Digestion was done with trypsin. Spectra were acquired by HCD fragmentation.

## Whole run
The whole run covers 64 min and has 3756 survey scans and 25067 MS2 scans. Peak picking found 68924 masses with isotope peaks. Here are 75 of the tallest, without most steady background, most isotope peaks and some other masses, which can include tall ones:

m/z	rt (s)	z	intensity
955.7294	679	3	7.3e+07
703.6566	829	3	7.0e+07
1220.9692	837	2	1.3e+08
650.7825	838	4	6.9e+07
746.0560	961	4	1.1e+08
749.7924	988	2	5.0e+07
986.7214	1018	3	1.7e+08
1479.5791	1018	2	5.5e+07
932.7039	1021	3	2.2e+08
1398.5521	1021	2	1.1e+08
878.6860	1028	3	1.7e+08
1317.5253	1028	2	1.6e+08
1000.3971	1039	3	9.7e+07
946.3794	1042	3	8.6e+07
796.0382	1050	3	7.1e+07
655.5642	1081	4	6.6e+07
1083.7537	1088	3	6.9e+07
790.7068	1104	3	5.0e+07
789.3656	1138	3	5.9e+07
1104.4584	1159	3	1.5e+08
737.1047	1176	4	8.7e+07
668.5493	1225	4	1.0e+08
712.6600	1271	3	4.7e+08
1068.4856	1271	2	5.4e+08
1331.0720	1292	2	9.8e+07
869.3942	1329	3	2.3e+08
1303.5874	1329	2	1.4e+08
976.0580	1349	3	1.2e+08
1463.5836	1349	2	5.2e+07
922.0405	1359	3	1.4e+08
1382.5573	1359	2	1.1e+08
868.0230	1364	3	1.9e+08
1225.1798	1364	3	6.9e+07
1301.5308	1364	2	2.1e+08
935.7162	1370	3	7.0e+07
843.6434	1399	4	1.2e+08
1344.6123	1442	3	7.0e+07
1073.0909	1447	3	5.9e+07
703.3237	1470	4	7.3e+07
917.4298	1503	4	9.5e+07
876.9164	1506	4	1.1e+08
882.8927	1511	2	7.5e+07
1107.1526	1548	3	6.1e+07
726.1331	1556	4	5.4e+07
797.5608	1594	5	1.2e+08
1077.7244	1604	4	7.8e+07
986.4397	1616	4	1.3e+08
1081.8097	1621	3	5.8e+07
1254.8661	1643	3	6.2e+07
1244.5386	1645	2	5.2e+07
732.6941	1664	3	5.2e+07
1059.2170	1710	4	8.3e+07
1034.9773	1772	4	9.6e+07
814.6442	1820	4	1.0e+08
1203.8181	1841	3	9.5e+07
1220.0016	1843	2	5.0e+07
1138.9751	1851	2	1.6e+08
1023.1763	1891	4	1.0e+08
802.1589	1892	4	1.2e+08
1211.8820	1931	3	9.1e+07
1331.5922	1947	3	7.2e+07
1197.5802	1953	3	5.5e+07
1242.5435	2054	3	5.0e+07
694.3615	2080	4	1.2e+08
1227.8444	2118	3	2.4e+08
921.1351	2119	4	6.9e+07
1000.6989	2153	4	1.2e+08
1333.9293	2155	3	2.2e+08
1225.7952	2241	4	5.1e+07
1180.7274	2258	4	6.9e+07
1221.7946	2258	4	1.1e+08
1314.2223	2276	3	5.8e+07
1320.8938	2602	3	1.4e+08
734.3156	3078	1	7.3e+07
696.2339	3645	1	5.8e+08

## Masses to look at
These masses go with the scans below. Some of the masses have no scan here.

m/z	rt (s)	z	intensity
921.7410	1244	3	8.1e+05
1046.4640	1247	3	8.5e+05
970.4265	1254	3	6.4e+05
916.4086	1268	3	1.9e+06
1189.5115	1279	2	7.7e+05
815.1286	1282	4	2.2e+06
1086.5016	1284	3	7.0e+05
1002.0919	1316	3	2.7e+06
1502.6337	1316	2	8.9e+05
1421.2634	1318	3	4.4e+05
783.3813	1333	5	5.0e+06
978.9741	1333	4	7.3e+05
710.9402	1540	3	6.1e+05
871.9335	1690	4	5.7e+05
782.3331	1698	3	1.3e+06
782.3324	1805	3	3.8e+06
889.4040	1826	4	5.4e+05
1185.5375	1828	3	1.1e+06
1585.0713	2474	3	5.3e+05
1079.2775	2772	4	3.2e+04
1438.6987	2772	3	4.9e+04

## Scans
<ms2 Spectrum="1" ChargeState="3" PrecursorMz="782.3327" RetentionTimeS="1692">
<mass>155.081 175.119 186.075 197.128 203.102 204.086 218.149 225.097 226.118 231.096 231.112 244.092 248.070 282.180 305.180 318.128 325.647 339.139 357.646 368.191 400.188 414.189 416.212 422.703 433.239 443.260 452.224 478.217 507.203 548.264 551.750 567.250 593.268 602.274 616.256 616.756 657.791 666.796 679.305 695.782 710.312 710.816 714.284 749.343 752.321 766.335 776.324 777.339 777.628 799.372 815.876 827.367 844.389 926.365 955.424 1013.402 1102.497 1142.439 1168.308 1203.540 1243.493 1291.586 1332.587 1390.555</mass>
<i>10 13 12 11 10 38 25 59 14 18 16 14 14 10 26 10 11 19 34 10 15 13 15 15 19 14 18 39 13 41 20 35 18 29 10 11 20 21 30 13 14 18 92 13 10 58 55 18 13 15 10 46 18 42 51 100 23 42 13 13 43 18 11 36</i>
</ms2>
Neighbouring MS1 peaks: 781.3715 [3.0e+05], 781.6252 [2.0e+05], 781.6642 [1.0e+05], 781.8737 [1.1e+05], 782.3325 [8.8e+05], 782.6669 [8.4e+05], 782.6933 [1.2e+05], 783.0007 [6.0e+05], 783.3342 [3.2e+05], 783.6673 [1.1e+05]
Putative IDs:
1) SHNLDM(ox)IQFTESC(cam)SMDQSAK (prob. 99%)
Peak annotations: internal TE-CO at 203.102, y2 at 218.149, b2 at 225.097, internal TE at 231.096, internal DQ at 244.092, internal SC(cam) at 248.070, y3 at 305.180, internal TES at 318.128, b3 at 339.139, b6^2 at 357.646, b7^2 at 414.189, y4-NH3 at 416.212, y4 at 433.239, b4 at 452.224, b8^2 at 478.217, y9^2 at 507.203, y5 at 548.264, b9^2 at 551.750, b5 at 567.250, b10-H2O^2 at 593.268, b10^2 at 602.274, b11-H2O^2 at 657.791, b11^2 at 666.796, y6 at 679.305, y12^2 at 695.782, b12^2 at 710.312, b12^2 13C at 710.816, b6 at 714.284, y7 at 766.335, parent-H2O^3 at 776.324, a7 at 799.372, b7 at 827.367, y8 at 926.365, b8 at 955.424, y9 at 1013.402, b9 at 1102.497, y10 at 1142.439, b10 at 1203.540, y11 at 1243.493, b11 at 1332.587, y12 at 1390.555

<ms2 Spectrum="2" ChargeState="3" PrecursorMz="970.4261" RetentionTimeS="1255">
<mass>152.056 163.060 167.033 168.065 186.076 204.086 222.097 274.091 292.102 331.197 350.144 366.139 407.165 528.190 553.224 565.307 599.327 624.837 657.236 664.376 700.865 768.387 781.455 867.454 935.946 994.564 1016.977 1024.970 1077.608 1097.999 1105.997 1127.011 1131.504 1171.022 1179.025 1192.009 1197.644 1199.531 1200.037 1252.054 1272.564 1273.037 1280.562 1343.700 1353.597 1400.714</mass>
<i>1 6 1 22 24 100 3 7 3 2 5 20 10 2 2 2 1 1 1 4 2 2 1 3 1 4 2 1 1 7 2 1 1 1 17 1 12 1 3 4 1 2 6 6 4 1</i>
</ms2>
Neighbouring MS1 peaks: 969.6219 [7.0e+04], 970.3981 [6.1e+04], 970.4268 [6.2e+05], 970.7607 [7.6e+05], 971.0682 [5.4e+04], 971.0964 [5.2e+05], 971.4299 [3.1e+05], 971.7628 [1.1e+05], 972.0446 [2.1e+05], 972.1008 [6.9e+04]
Putative IDs:
1) NVTLHVPSK plus an N-glycan near 1915 Da; its composition is open (prob. 90%)
Peak annotations: oxonium HexNAc-2H2O at 168.065, oxonium HexNAc-H2O at 186.076, oxonium HexNAc at 204.086, y3 at 331.197, oxonium HexHexNAc at 366.139, oxonium Hex2HexNAc at 528.190, b5 at 565.307, Y1^2 at 599.327, b6 at 664.376, Y2^2 at 700.865, y7 at 781.455, Y0 at 994.564, Y1 at 1197.644, Y1+Fuc at 1343.700, Y2 at 1400.714

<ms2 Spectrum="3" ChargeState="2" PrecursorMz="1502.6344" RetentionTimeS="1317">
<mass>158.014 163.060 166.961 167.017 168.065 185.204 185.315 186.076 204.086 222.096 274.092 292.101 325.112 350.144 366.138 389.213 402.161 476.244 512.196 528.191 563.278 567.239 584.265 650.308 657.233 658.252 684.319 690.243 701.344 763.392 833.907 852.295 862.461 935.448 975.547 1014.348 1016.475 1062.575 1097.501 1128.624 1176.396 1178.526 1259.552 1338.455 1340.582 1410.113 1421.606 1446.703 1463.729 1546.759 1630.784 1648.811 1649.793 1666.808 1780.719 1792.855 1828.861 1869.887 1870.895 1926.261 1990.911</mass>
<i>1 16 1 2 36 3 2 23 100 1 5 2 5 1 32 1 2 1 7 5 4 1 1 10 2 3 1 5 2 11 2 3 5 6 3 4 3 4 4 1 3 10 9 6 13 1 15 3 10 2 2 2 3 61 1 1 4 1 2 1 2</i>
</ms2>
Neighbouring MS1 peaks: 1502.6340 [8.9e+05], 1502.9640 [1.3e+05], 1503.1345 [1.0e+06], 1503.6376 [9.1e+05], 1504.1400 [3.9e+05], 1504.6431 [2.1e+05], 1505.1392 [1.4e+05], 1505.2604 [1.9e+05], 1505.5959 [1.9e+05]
Putative IDs:
1) SENASLVLSSSNQK carrying about 1541 Da of N-glycan of unsettled composition (prob. 90%)
Peak annotations: oxonium HexNAc-2H2O at 168.065, oxonium HexNAc-H2O at 186.076, oxonium HexNAc at 204.086, oxonium HexHexNAc at 366.138, y3 at 389.213, b4 at 402.161, y4 at 476.244, oxonium Hex2HexNAc at 528.191, y5 at 563.278, b6-H2O at 584.265, y6 at 650.308, b7-NH3 at 684.319, b7 at 701.344, y7 at 763.392, Y1^2 at 833.907, y8 at 862.461, Y2^2 at 935.448, y9 at 975.547, Y3^2 at 1016.475, y10 at 1062.575, Y4^2 at 1097.501, Y5^2 at 1178.526, Y0 at 1463.729, Y1 at 1666.808, Y2 at 1869.887, Y2 13C at 1870.895

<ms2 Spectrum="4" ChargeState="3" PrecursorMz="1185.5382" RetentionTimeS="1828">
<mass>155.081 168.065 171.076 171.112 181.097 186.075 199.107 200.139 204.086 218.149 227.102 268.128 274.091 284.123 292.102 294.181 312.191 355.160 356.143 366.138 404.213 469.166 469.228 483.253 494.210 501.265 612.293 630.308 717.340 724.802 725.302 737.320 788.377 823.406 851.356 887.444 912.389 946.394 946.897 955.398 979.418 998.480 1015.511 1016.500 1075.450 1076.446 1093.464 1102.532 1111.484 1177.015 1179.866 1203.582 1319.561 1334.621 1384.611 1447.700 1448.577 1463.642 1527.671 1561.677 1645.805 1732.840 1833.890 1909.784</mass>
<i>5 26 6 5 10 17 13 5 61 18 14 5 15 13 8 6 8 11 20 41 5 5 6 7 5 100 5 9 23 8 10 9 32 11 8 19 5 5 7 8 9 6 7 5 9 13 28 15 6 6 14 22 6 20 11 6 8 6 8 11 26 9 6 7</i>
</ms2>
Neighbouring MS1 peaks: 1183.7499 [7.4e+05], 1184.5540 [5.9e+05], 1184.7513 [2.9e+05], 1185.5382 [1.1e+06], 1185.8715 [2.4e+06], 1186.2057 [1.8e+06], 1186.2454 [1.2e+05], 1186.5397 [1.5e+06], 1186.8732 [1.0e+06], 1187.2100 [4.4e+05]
Putative IDs:
1) ENENIHNQNPEELC(cam)TSPTLMTSQVASEPGEAK (prob. 99%)
Peak annotations: internal PG at 155.081, internal VA at 171.112, internal PT-H2O at 181.097, internal PT at 199.107, y2-H2O at 200.139, y2 at 218.149, internal PE at 227.102, internal EPG at 284.123, internal PTL-H2O at 294.181, internal PTL at 312.191, internal PGEA at 355.160, internal PEE at 356.143, y4 at 404.213, b4-H2O at 469.166, internal PEEL at 469.228, y5-H2O at 483.253, internal HNQN at 494.210, y5 at 501.265, y6-H2O at 612.293, y6 at 630.308, y7 at 717.340, b12^2 at 724.802, b12^2 13C at 725.302, b6 at 737.320, y8 at 788.377, y16^2 at 823.406, b7 at 851.356, y9 at 887.444, b16-H2O^2 at 946.394, b16-H2O^2 13C at 946.897, b16^2 at 955.398, b8 at 979.418, y10-NH3 at 998.480, y10 at 1015.511, b9-H2O at 1075.450, b9-NH3 at 1076.446, b9 at 1093.464, y11 at 1102.532, parent-NH3^3 at 1179.866, y12 at 1203.582, b11 at 1319.561, y13 at 1334.621, y14 at 1447.700, b27^2 at 1527.671, b13 at 1561.677, y16 at 1645.805, y17 at 1732.840, y18 at 1833.890, b16 at 1909.784

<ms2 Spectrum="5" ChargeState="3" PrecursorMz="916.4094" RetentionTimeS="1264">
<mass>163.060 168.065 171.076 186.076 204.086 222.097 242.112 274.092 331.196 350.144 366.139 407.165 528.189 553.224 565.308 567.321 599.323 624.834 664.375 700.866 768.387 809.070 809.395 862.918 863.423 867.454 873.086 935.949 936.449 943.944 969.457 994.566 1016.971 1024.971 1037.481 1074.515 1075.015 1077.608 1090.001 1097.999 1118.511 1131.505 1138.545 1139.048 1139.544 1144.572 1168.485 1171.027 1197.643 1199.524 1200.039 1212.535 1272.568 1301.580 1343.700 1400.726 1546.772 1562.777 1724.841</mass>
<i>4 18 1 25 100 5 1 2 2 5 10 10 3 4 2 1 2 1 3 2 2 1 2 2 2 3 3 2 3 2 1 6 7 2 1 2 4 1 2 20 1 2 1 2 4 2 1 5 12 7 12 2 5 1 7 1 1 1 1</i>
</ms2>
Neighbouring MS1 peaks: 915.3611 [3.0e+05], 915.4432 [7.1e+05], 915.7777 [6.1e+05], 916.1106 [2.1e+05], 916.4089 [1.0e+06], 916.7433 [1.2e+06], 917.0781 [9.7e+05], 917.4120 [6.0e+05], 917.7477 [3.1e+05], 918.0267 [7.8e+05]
Putative IDs:
1) NVTLHVPSK, glycosylated (about 1753 Da of glycan, composition uncertain) (prob. 90%)
Peak annotations: oxonium HexNAc-2H2O at 168.065, oxonium HexNAc-H2O at 186.076, oxonium HexNAc at 204.086, y3 at 331.196, oxonium HexHexNAc at 366.139, oxonium Hex2HexNAc at 528.189, b5 at 565.308, y5 at 567.321, Y1^2 at 599.323, b6 at 664.375, Y2^2 at 700.866, Y4^2 at 862.918, Y4^2 13C at 863.423, Y5^2 at 943.944, Y0 at 994.566, Y1 at 1197.643, Y1+Fuc at 1343.700, Y2 at 1400.726, Y2+Fuc at 1546.772, Y3 at 1562.777, Y4 at 1724.841

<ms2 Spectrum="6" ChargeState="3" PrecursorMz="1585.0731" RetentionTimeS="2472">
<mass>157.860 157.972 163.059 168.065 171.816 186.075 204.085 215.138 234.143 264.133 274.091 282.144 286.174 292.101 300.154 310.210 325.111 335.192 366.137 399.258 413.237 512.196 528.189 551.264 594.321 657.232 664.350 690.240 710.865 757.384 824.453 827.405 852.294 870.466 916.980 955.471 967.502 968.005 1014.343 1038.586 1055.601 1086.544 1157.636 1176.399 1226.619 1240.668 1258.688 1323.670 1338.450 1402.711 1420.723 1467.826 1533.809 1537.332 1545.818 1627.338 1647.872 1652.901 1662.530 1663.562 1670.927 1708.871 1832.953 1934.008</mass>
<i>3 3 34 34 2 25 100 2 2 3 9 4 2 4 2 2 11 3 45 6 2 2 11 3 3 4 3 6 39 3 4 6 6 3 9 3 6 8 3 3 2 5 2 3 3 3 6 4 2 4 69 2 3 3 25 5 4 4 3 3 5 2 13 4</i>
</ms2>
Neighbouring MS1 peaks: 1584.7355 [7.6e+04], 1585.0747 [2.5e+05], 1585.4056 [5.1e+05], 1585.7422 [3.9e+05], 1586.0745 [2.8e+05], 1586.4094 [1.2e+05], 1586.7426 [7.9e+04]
Putative IDs: not identified

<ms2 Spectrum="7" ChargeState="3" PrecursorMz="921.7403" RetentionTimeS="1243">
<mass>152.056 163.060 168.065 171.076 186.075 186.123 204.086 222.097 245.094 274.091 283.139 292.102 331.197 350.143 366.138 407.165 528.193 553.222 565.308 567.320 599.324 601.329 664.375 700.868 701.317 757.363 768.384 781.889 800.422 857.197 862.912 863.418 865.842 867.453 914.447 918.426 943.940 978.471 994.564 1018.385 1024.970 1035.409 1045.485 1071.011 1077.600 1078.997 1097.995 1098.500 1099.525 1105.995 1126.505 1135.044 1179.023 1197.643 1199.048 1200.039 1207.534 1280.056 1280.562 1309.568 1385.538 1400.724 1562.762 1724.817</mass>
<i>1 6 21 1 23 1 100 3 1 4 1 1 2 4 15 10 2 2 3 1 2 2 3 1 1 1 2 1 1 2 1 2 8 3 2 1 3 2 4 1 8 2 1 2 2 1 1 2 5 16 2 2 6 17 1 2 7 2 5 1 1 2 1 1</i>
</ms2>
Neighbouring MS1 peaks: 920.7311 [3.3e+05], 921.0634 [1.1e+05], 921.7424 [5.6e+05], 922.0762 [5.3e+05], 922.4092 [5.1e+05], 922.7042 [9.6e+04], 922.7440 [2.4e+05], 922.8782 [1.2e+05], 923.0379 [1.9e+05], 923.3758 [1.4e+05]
Putative IDs:
1) NVTLHVPSK with an N-glycan of about 1769 Da, composition not settled (prob. 90%)
Peak annotations: oxonium HexNAc-2H2O at 168.065, oxonium HexNAc-H2O at 186.075, a2 at 186.123, oxonium HexNAc at 204.086, y3 at 331.197, oxonium HexHexNAc at 366.138, oxonium Hex2HexNAc at 528.193, b5 at 565.308, y5 at 567.320, Y1^2 at 599.324, b6 at 664.375, Y2^2 at 700.868, Y3^2 at 781.889, Y4^2 at 862.912, Y4^2 13C at 863.418, Y5^2 at 943.940, Y0 at 994.564, Y1 at 1197.643, Y2 at 1400.724, Y3 at 1562.762, Y4 at 1724.817

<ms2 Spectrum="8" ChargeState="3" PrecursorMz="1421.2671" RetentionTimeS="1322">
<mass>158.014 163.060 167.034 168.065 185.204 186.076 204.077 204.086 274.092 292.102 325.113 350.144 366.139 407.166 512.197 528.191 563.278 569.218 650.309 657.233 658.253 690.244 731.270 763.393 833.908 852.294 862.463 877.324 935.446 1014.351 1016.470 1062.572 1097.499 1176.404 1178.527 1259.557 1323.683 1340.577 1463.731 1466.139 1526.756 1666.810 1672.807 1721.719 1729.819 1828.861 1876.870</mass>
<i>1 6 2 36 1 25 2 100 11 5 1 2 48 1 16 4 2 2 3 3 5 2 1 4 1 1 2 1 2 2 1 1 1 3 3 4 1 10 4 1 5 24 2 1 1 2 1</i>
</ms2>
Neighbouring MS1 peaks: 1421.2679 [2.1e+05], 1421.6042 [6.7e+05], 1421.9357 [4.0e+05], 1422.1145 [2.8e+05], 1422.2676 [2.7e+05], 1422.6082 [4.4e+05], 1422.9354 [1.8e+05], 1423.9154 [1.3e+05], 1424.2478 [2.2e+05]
Putative IDs:
1) SENASLVLSSSNQK carrying about 2798 Da of N-glycan of unsettled composition (prob. 90%)
Peak annotations: oxonium HexNAc-2H2O at 168.065, oxonium HexNAc-H2O at 186.076, oxonium HexNAc at 204.086, oxonium NeuAc-H2O at 274.092, oxonium NeuAc at 292.102, oxonium HexHexNAc at 366.139, oxonium HexHexNAcFuc at 512.197, oxonium Hex2HexNAc at 528.191, y5 at 563.278, y6 at 650.309, oxonium HexHexNAcNeuAc at 657.233, y7 at 763.393, Y1^2 at 833.908, y8 at 862.463, Y2^2 at 935.446, Y3^2 at 1016.470, y10 at 1062.572, Y4^2 at 1097.499, Y5^2 at 1178.527, Y0 at 1463.731, Y1 at 1666.810

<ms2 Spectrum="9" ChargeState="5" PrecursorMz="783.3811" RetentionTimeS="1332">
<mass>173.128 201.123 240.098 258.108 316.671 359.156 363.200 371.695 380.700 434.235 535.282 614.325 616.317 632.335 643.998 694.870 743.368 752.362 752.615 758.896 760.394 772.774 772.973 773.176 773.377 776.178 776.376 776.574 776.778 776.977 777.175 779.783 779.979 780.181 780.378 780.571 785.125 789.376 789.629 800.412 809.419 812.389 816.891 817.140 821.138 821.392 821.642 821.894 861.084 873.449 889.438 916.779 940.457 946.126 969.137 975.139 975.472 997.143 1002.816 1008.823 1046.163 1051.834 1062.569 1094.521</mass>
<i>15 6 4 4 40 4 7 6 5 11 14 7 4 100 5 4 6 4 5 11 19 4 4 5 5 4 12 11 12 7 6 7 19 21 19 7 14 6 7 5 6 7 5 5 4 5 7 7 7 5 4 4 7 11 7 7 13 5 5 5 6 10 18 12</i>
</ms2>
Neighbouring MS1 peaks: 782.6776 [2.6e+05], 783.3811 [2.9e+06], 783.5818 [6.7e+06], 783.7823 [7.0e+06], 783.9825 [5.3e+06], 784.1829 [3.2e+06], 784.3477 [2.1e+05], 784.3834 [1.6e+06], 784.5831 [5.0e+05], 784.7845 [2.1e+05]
Putative IDs:
1) TVATTRPTPHPTGAQTQTTFTTHM(ox)PSASTEQPTATSR (prob. 90%)
Peak annotations: a2 at 173.128, b2 at 201.123, internal EQ-H2O at 240.098, internal EQ at 258.108, y6^2 at 316.671, internal TEQ at 359.156, y3 at 363.200, y7-H2O^2 at 371.695, y7^2 at 380.700, y4 at 434.235, y5 at 535.282, y6-H2O at 614.325, b18^3 at 616.317, y6 at 632.335, b14^2 at 694.870, y7-NH3 at 743.368, b15^2 at 758.896, y7 at 760.394, parent-H2O^5 at 779.783, parent-NH3^5 at 779.979, parent-NH3^5 13C at 780.181, parent-NH3^5 13C2 at 780.378, parent-NH3^5 13C3 at 780.571, b16-H2O^2 at 800.412, b16^2 at 809.419, b24^3 at 861.084, b17^2 at 873.449, y8 at 889.438, b27^3 at 946.126, b28^3 at 975.139, b28^3 13C at 975.472, b29^3 at 1008.823, b30^3 at 1051.834, b10 at 1062.569, b31^3 at 1094.521

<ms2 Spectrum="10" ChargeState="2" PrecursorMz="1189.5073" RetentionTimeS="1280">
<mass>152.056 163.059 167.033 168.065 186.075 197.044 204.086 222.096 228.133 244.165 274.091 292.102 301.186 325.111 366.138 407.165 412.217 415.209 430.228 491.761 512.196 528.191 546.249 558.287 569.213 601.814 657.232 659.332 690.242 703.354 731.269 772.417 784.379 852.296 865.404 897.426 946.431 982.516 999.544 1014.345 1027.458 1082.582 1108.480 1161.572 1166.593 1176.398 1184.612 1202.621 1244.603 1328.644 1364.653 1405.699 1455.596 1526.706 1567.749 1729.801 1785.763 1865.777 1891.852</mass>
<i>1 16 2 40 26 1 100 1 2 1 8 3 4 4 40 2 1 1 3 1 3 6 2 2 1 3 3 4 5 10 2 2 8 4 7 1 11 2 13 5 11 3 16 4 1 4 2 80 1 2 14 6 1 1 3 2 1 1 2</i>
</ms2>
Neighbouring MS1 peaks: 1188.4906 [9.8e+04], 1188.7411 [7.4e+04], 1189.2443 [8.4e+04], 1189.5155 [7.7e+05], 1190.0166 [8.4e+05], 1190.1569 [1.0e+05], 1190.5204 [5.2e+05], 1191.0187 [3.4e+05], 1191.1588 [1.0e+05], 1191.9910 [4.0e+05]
Putative IDs:
1) LNITQEGPK carrying about 1378 Da of N-glycan of unsettled composition (prob. 90%)
Peak annotations: oxonium HexNAc-2H2O at 168.065, oxonium HexNAc-H2O at 186.075, oxonium HexNAc at 204.086, b2 at 228.133, y2 at 244.165, y3 at 301.186, oxonium HexHexNAc at 366.138, y4-H2O at 412.217, y4 at 430.228, oxonium Hex2HexNAc at 528.191, y5 at 558.287, Y1^2 at 601.814, y6 at 659.332, Y2^2 at 703.354, y7 at 772.417, Y3^2 at 784.379, Y4^2 at 865.404, Y5^2 at 946.431, Y0 at 999.544, Y1 at 1202.621, Y2 at 1405.699, Y3 at 1567.749, Y4 at 1729.801, Y5 at 1891.852

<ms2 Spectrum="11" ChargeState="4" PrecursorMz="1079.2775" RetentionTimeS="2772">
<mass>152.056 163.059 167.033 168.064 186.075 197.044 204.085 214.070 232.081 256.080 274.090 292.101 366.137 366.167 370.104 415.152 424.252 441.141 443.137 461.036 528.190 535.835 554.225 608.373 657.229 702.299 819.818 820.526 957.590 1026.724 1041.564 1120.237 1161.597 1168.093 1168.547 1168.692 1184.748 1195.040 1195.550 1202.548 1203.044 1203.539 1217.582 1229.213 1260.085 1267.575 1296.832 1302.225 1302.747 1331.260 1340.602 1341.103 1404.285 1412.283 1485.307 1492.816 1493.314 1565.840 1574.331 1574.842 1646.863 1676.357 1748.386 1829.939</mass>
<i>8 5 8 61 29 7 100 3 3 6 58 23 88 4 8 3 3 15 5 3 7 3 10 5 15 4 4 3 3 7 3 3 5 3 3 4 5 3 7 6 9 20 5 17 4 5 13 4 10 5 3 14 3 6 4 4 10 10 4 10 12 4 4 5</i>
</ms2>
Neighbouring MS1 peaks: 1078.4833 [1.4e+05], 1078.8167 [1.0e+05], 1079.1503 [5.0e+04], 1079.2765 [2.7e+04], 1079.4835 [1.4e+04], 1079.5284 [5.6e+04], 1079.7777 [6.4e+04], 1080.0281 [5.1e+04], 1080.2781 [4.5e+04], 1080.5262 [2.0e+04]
Putative IDs:
1) APLGGVILVHLIIPGLNETTVK, glycosylated (about 2060 Da of glycan, composition uncertain) (prob. 90%)
Peak annotations: oxonium HexNAc-2H2O at 168.064, oxonium HexNAc-H2O at 186.075, oxonium HexNAc at 204.085, oxonium NeuAc-H2O at 274.090, oxonium NeuAc at 292.101, oxonium HexHexNAc at 366.137, internal PLGGV at 424.252, oxonium Hex2HexNAc at 528.190, b11^2 at 535.835, b7 at 608.373, oxonium HexHexNAcNeuAc at 657.229, Y1^3 at 819.818, b9 at 820.526, b10 at 957.590, Y1^2 at 1229.213, b13 at 1296.832, Y1+Fuc^2 at 1302.225, Y4^2 at 1492.816, Y4^2 13C at 1493.314

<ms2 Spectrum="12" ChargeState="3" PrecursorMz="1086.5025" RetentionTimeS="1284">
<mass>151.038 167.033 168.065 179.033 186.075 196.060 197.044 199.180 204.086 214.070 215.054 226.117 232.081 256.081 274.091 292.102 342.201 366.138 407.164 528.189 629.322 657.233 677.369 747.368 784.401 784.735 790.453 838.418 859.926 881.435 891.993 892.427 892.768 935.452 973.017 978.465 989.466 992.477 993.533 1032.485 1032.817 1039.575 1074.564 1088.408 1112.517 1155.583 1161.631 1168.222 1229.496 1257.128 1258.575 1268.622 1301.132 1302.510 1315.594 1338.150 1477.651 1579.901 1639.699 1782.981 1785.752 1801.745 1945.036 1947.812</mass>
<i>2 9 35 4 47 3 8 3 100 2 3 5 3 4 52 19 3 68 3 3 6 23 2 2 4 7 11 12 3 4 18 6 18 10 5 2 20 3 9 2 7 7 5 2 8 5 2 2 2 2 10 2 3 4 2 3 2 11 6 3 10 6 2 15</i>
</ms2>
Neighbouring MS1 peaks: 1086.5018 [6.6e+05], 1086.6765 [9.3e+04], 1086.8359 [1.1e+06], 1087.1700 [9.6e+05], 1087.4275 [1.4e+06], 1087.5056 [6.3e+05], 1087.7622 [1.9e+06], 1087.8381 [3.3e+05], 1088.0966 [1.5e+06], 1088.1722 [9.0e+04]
Putative IDs: no peptide assigned

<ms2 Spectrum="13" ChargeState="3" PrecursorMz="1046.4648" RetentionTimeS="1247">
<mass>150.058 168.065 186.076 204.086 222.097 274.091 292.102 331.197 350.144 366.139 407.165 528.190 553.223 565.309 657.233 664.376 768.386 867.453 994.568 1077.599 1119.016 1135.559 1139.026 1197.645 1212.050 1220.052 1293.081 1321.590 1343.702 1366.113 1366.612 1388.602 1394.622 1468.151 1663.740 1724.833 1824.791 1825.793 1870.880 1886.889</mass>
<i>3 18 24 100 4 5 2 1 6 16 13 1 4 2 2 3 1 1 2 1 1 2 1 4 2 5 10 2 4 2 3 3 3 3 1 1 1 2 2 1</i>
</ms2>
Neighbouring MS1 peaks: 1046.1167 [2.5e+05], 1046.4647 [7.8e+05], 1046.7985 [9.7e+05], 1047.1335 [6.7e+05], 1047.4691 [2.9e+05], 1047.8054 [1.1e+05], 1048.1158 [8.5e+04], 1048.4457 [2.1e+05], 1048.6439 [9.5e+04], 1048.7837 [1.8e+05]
Putative IDs:
1) N(HexNAc6Hex3Fuc1NeuAc1)VTLHVPSK picked at isotope +1 (prob. 90%)
Peak annotations: oxonium HexNAc-2H2O at 168.065, oxonium HexNAc-H2O at 186.076, oxonium HexNAc at 204.086, oxonium NeuAc-H2O at 274.091, oxonium NeuAc at 292.102, y3 at 331.197, oxonium HexHexNAc at 366.139, oxonium Hex2HexNAc at 528.190, b5 at 565.309, oxonium HexHexNAcNeuAc at 657.233, b6 at 664.376, Y0 at 994.568, Y1 at 1197.645, Y1+Fuc at 1343.702, Y4 at 1724.833, Y5 at 1886.889

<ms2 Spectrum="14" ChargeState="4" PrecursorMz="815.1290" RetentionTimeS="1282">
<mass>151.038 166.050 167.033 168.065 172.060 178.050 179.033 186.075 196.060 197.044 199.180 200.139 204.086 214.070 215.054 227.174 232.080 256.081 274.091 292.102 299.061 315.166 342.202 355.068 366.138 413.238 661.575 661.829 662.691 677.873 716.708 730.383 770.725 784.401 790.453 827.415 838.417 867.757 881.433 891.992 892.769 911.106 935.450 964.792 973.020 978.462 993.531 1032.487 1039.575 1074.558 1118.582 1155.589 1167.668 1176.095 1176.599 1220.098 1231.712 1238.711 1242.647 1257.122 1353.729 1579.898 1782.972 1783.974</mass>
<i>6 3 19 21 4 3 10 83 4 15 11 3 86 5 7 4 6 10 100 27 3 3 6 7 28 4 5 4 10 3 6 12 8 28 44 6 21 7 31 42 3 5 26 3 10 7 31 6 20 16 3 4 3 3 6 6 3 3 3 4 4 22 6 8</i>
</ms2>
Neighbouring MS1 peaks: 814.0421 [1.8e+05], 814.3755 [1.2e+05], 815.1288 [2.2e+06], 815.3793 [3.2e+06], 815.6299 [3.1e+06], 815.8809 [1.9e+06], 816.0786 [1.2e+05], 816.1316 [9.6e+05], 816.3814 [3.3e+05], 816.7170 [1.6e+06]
Putative IDs: no peptide assigned

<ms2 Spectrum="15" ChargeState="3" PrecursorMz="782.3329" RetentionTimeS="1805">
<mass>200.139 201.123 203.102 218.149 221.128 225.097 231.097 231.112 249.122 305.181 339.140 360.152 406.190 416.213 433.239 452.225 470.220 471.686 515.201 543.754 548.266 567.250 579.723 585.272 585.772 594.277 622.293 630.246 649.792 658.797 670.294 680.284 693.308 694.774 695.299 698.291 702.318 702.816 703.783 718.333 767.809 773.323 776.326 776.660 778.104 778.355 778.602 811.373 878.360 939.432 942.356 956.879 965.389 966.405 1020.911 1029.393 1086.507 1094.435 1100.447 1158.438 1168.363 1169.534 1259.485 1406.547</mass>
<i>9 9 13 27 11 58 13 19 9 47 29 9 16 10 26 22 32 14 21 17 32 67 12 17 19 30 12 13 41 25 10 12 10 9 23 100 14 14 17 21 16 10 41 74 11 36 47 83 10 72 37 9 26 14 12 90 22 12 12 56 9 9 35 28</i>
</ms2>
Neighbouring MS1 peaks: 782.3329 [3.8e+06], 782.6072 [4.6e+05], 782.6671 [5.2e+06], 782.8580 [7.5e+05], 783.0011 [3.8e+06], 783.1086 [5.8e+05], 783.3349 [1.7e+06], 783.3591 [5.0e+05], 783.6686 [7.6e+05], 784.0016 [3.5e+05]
The same precursor as scan 1, but 2 min later. A modification may sit on another residue here, which would move the fragments between the two sites. Recurring here: scan 1's b2, b3, b4, b5, y2, y3, y4 and y5.
Putative IDs:
1) SHNLDMIQFTESC(cam)SM(ox)DQSAK (prob. 99%)
Peak annotations: y2-H2O at 200.139, y2-NH3 at 201.123, internal TE-CO at 203.102, y2 at 218.149, internal FT-CO at 221.128, b2 at 225.097, internal TE at 231.097, internal FT-H2O at 231.112, internal FT at 249.122, y3 at 305.181, b3 at 339.140, b7^2 at 406.190, y4-NH3 at 416.213, y4 at 433.239, b4 at 452.225, b8^2 at 470.220, y8^2 at 471.686, y9^2 at 515.201, b9^2 at 543.754, y5 at 548.266, b5 at 567.250, y10^2 at 579.723, b10-H2O^2 at 585.272, b10-H2O^2 13C at 585.772, b10^2 at 594.277, y11^2 at 630.246, b11-H2O^2 at 649.792, b11^2 at 658.797, a6 at 670.294, b6-H2O at 680.284, b12-H2O^2 at 693.308, y12-H2O^2 at 694.774, y6 at 695.299, b6 at 698.291, b12^2 at 702.318, b12^2 13C at 702.816, y12^2 at 703.783, y7-CH4SO at 718.333, y13^2 at 767.809, b13-H2O^2 at 773.323, parent-H2O^3 at 776.326, parent-NH3^3 at 776.660, b7 at 811.373, y8-CH4SO at 878.360, b8 at 939.432, y8 at 942.356, b16^2 at 956.879, b17^2 at 1020.911, y9 at 1029.393, b9 at 1086.507, y10-CH4SO at 1094.435, y10 at 1158.438, b10-H2O at 1169.534, y11 at 1259.485, y12 at 1406.547

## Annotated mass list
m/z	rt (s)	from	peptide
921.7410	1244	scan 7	NVTLHVPSK plus an N-glycan near 1769 Da; its composition is open
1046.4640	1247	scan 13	N(HexNAc6Hex3Fuc1NeuAc1)VTLHVPSK picked at isotope +1
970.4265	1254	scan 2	NVTLHVPSK carrying about 1915 Da of N-glycan of unsettled composition
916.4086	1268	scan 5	NVTLHVPSK carrying about 1753 Da of N-glycan of unsettled composition
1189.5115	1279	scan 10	LNITQEGPK, glycosylated (about 1378 Da of glycan, composition uncertain)
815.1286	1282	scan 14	unassigned
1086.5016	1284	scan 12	unassigned
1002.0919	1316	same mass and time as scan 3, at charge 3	SENASLVLSSSNQK carrying about 1541 Da of N-glycan of unsettled composition
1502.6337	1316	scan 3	SENASLVLSSSNQK carrying about 1541 Da of N-glycan of unsettled composition
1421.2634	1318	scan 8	SENASLVLSSSNQK, glycosylated (about 2798 Da of glycan, composition uncertain)
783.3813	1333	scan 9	TVATTRPTPHPTGAQTQTTFTTHM(ox)PSASTEQPTATSR
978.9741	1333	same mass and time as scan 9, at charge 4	TVATTRPTPHPTGAQTQTTFTTHM(ox)PSASTEQPTATSR
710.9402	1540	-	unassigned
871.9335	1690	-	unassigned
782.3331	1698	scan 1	SHNLDM(ox)IQFTESC(cam)SMDQSAK
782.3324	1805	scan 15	SHNLDMIQFTESC(cam)SM(ox)DQSAK
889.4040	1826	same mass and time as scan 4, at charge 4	ENENIHNQNPEELC(cam)TSPTLMTSQVASEPGEAK
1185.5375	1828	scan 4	ENENIHNQNPEELC(cam)TSPTLMTSQVASEPGEAK
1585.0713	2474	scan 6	unassigned
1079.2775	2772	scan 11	APLGGVILVHLIIPGLNETTVK with an N-glycan of about 2060 Da, composition not settled
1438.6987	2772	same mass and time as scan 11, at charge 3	APLGGVILVHLIIPGLNETTVK with an N-glycan of about 2060 Da, composition not settled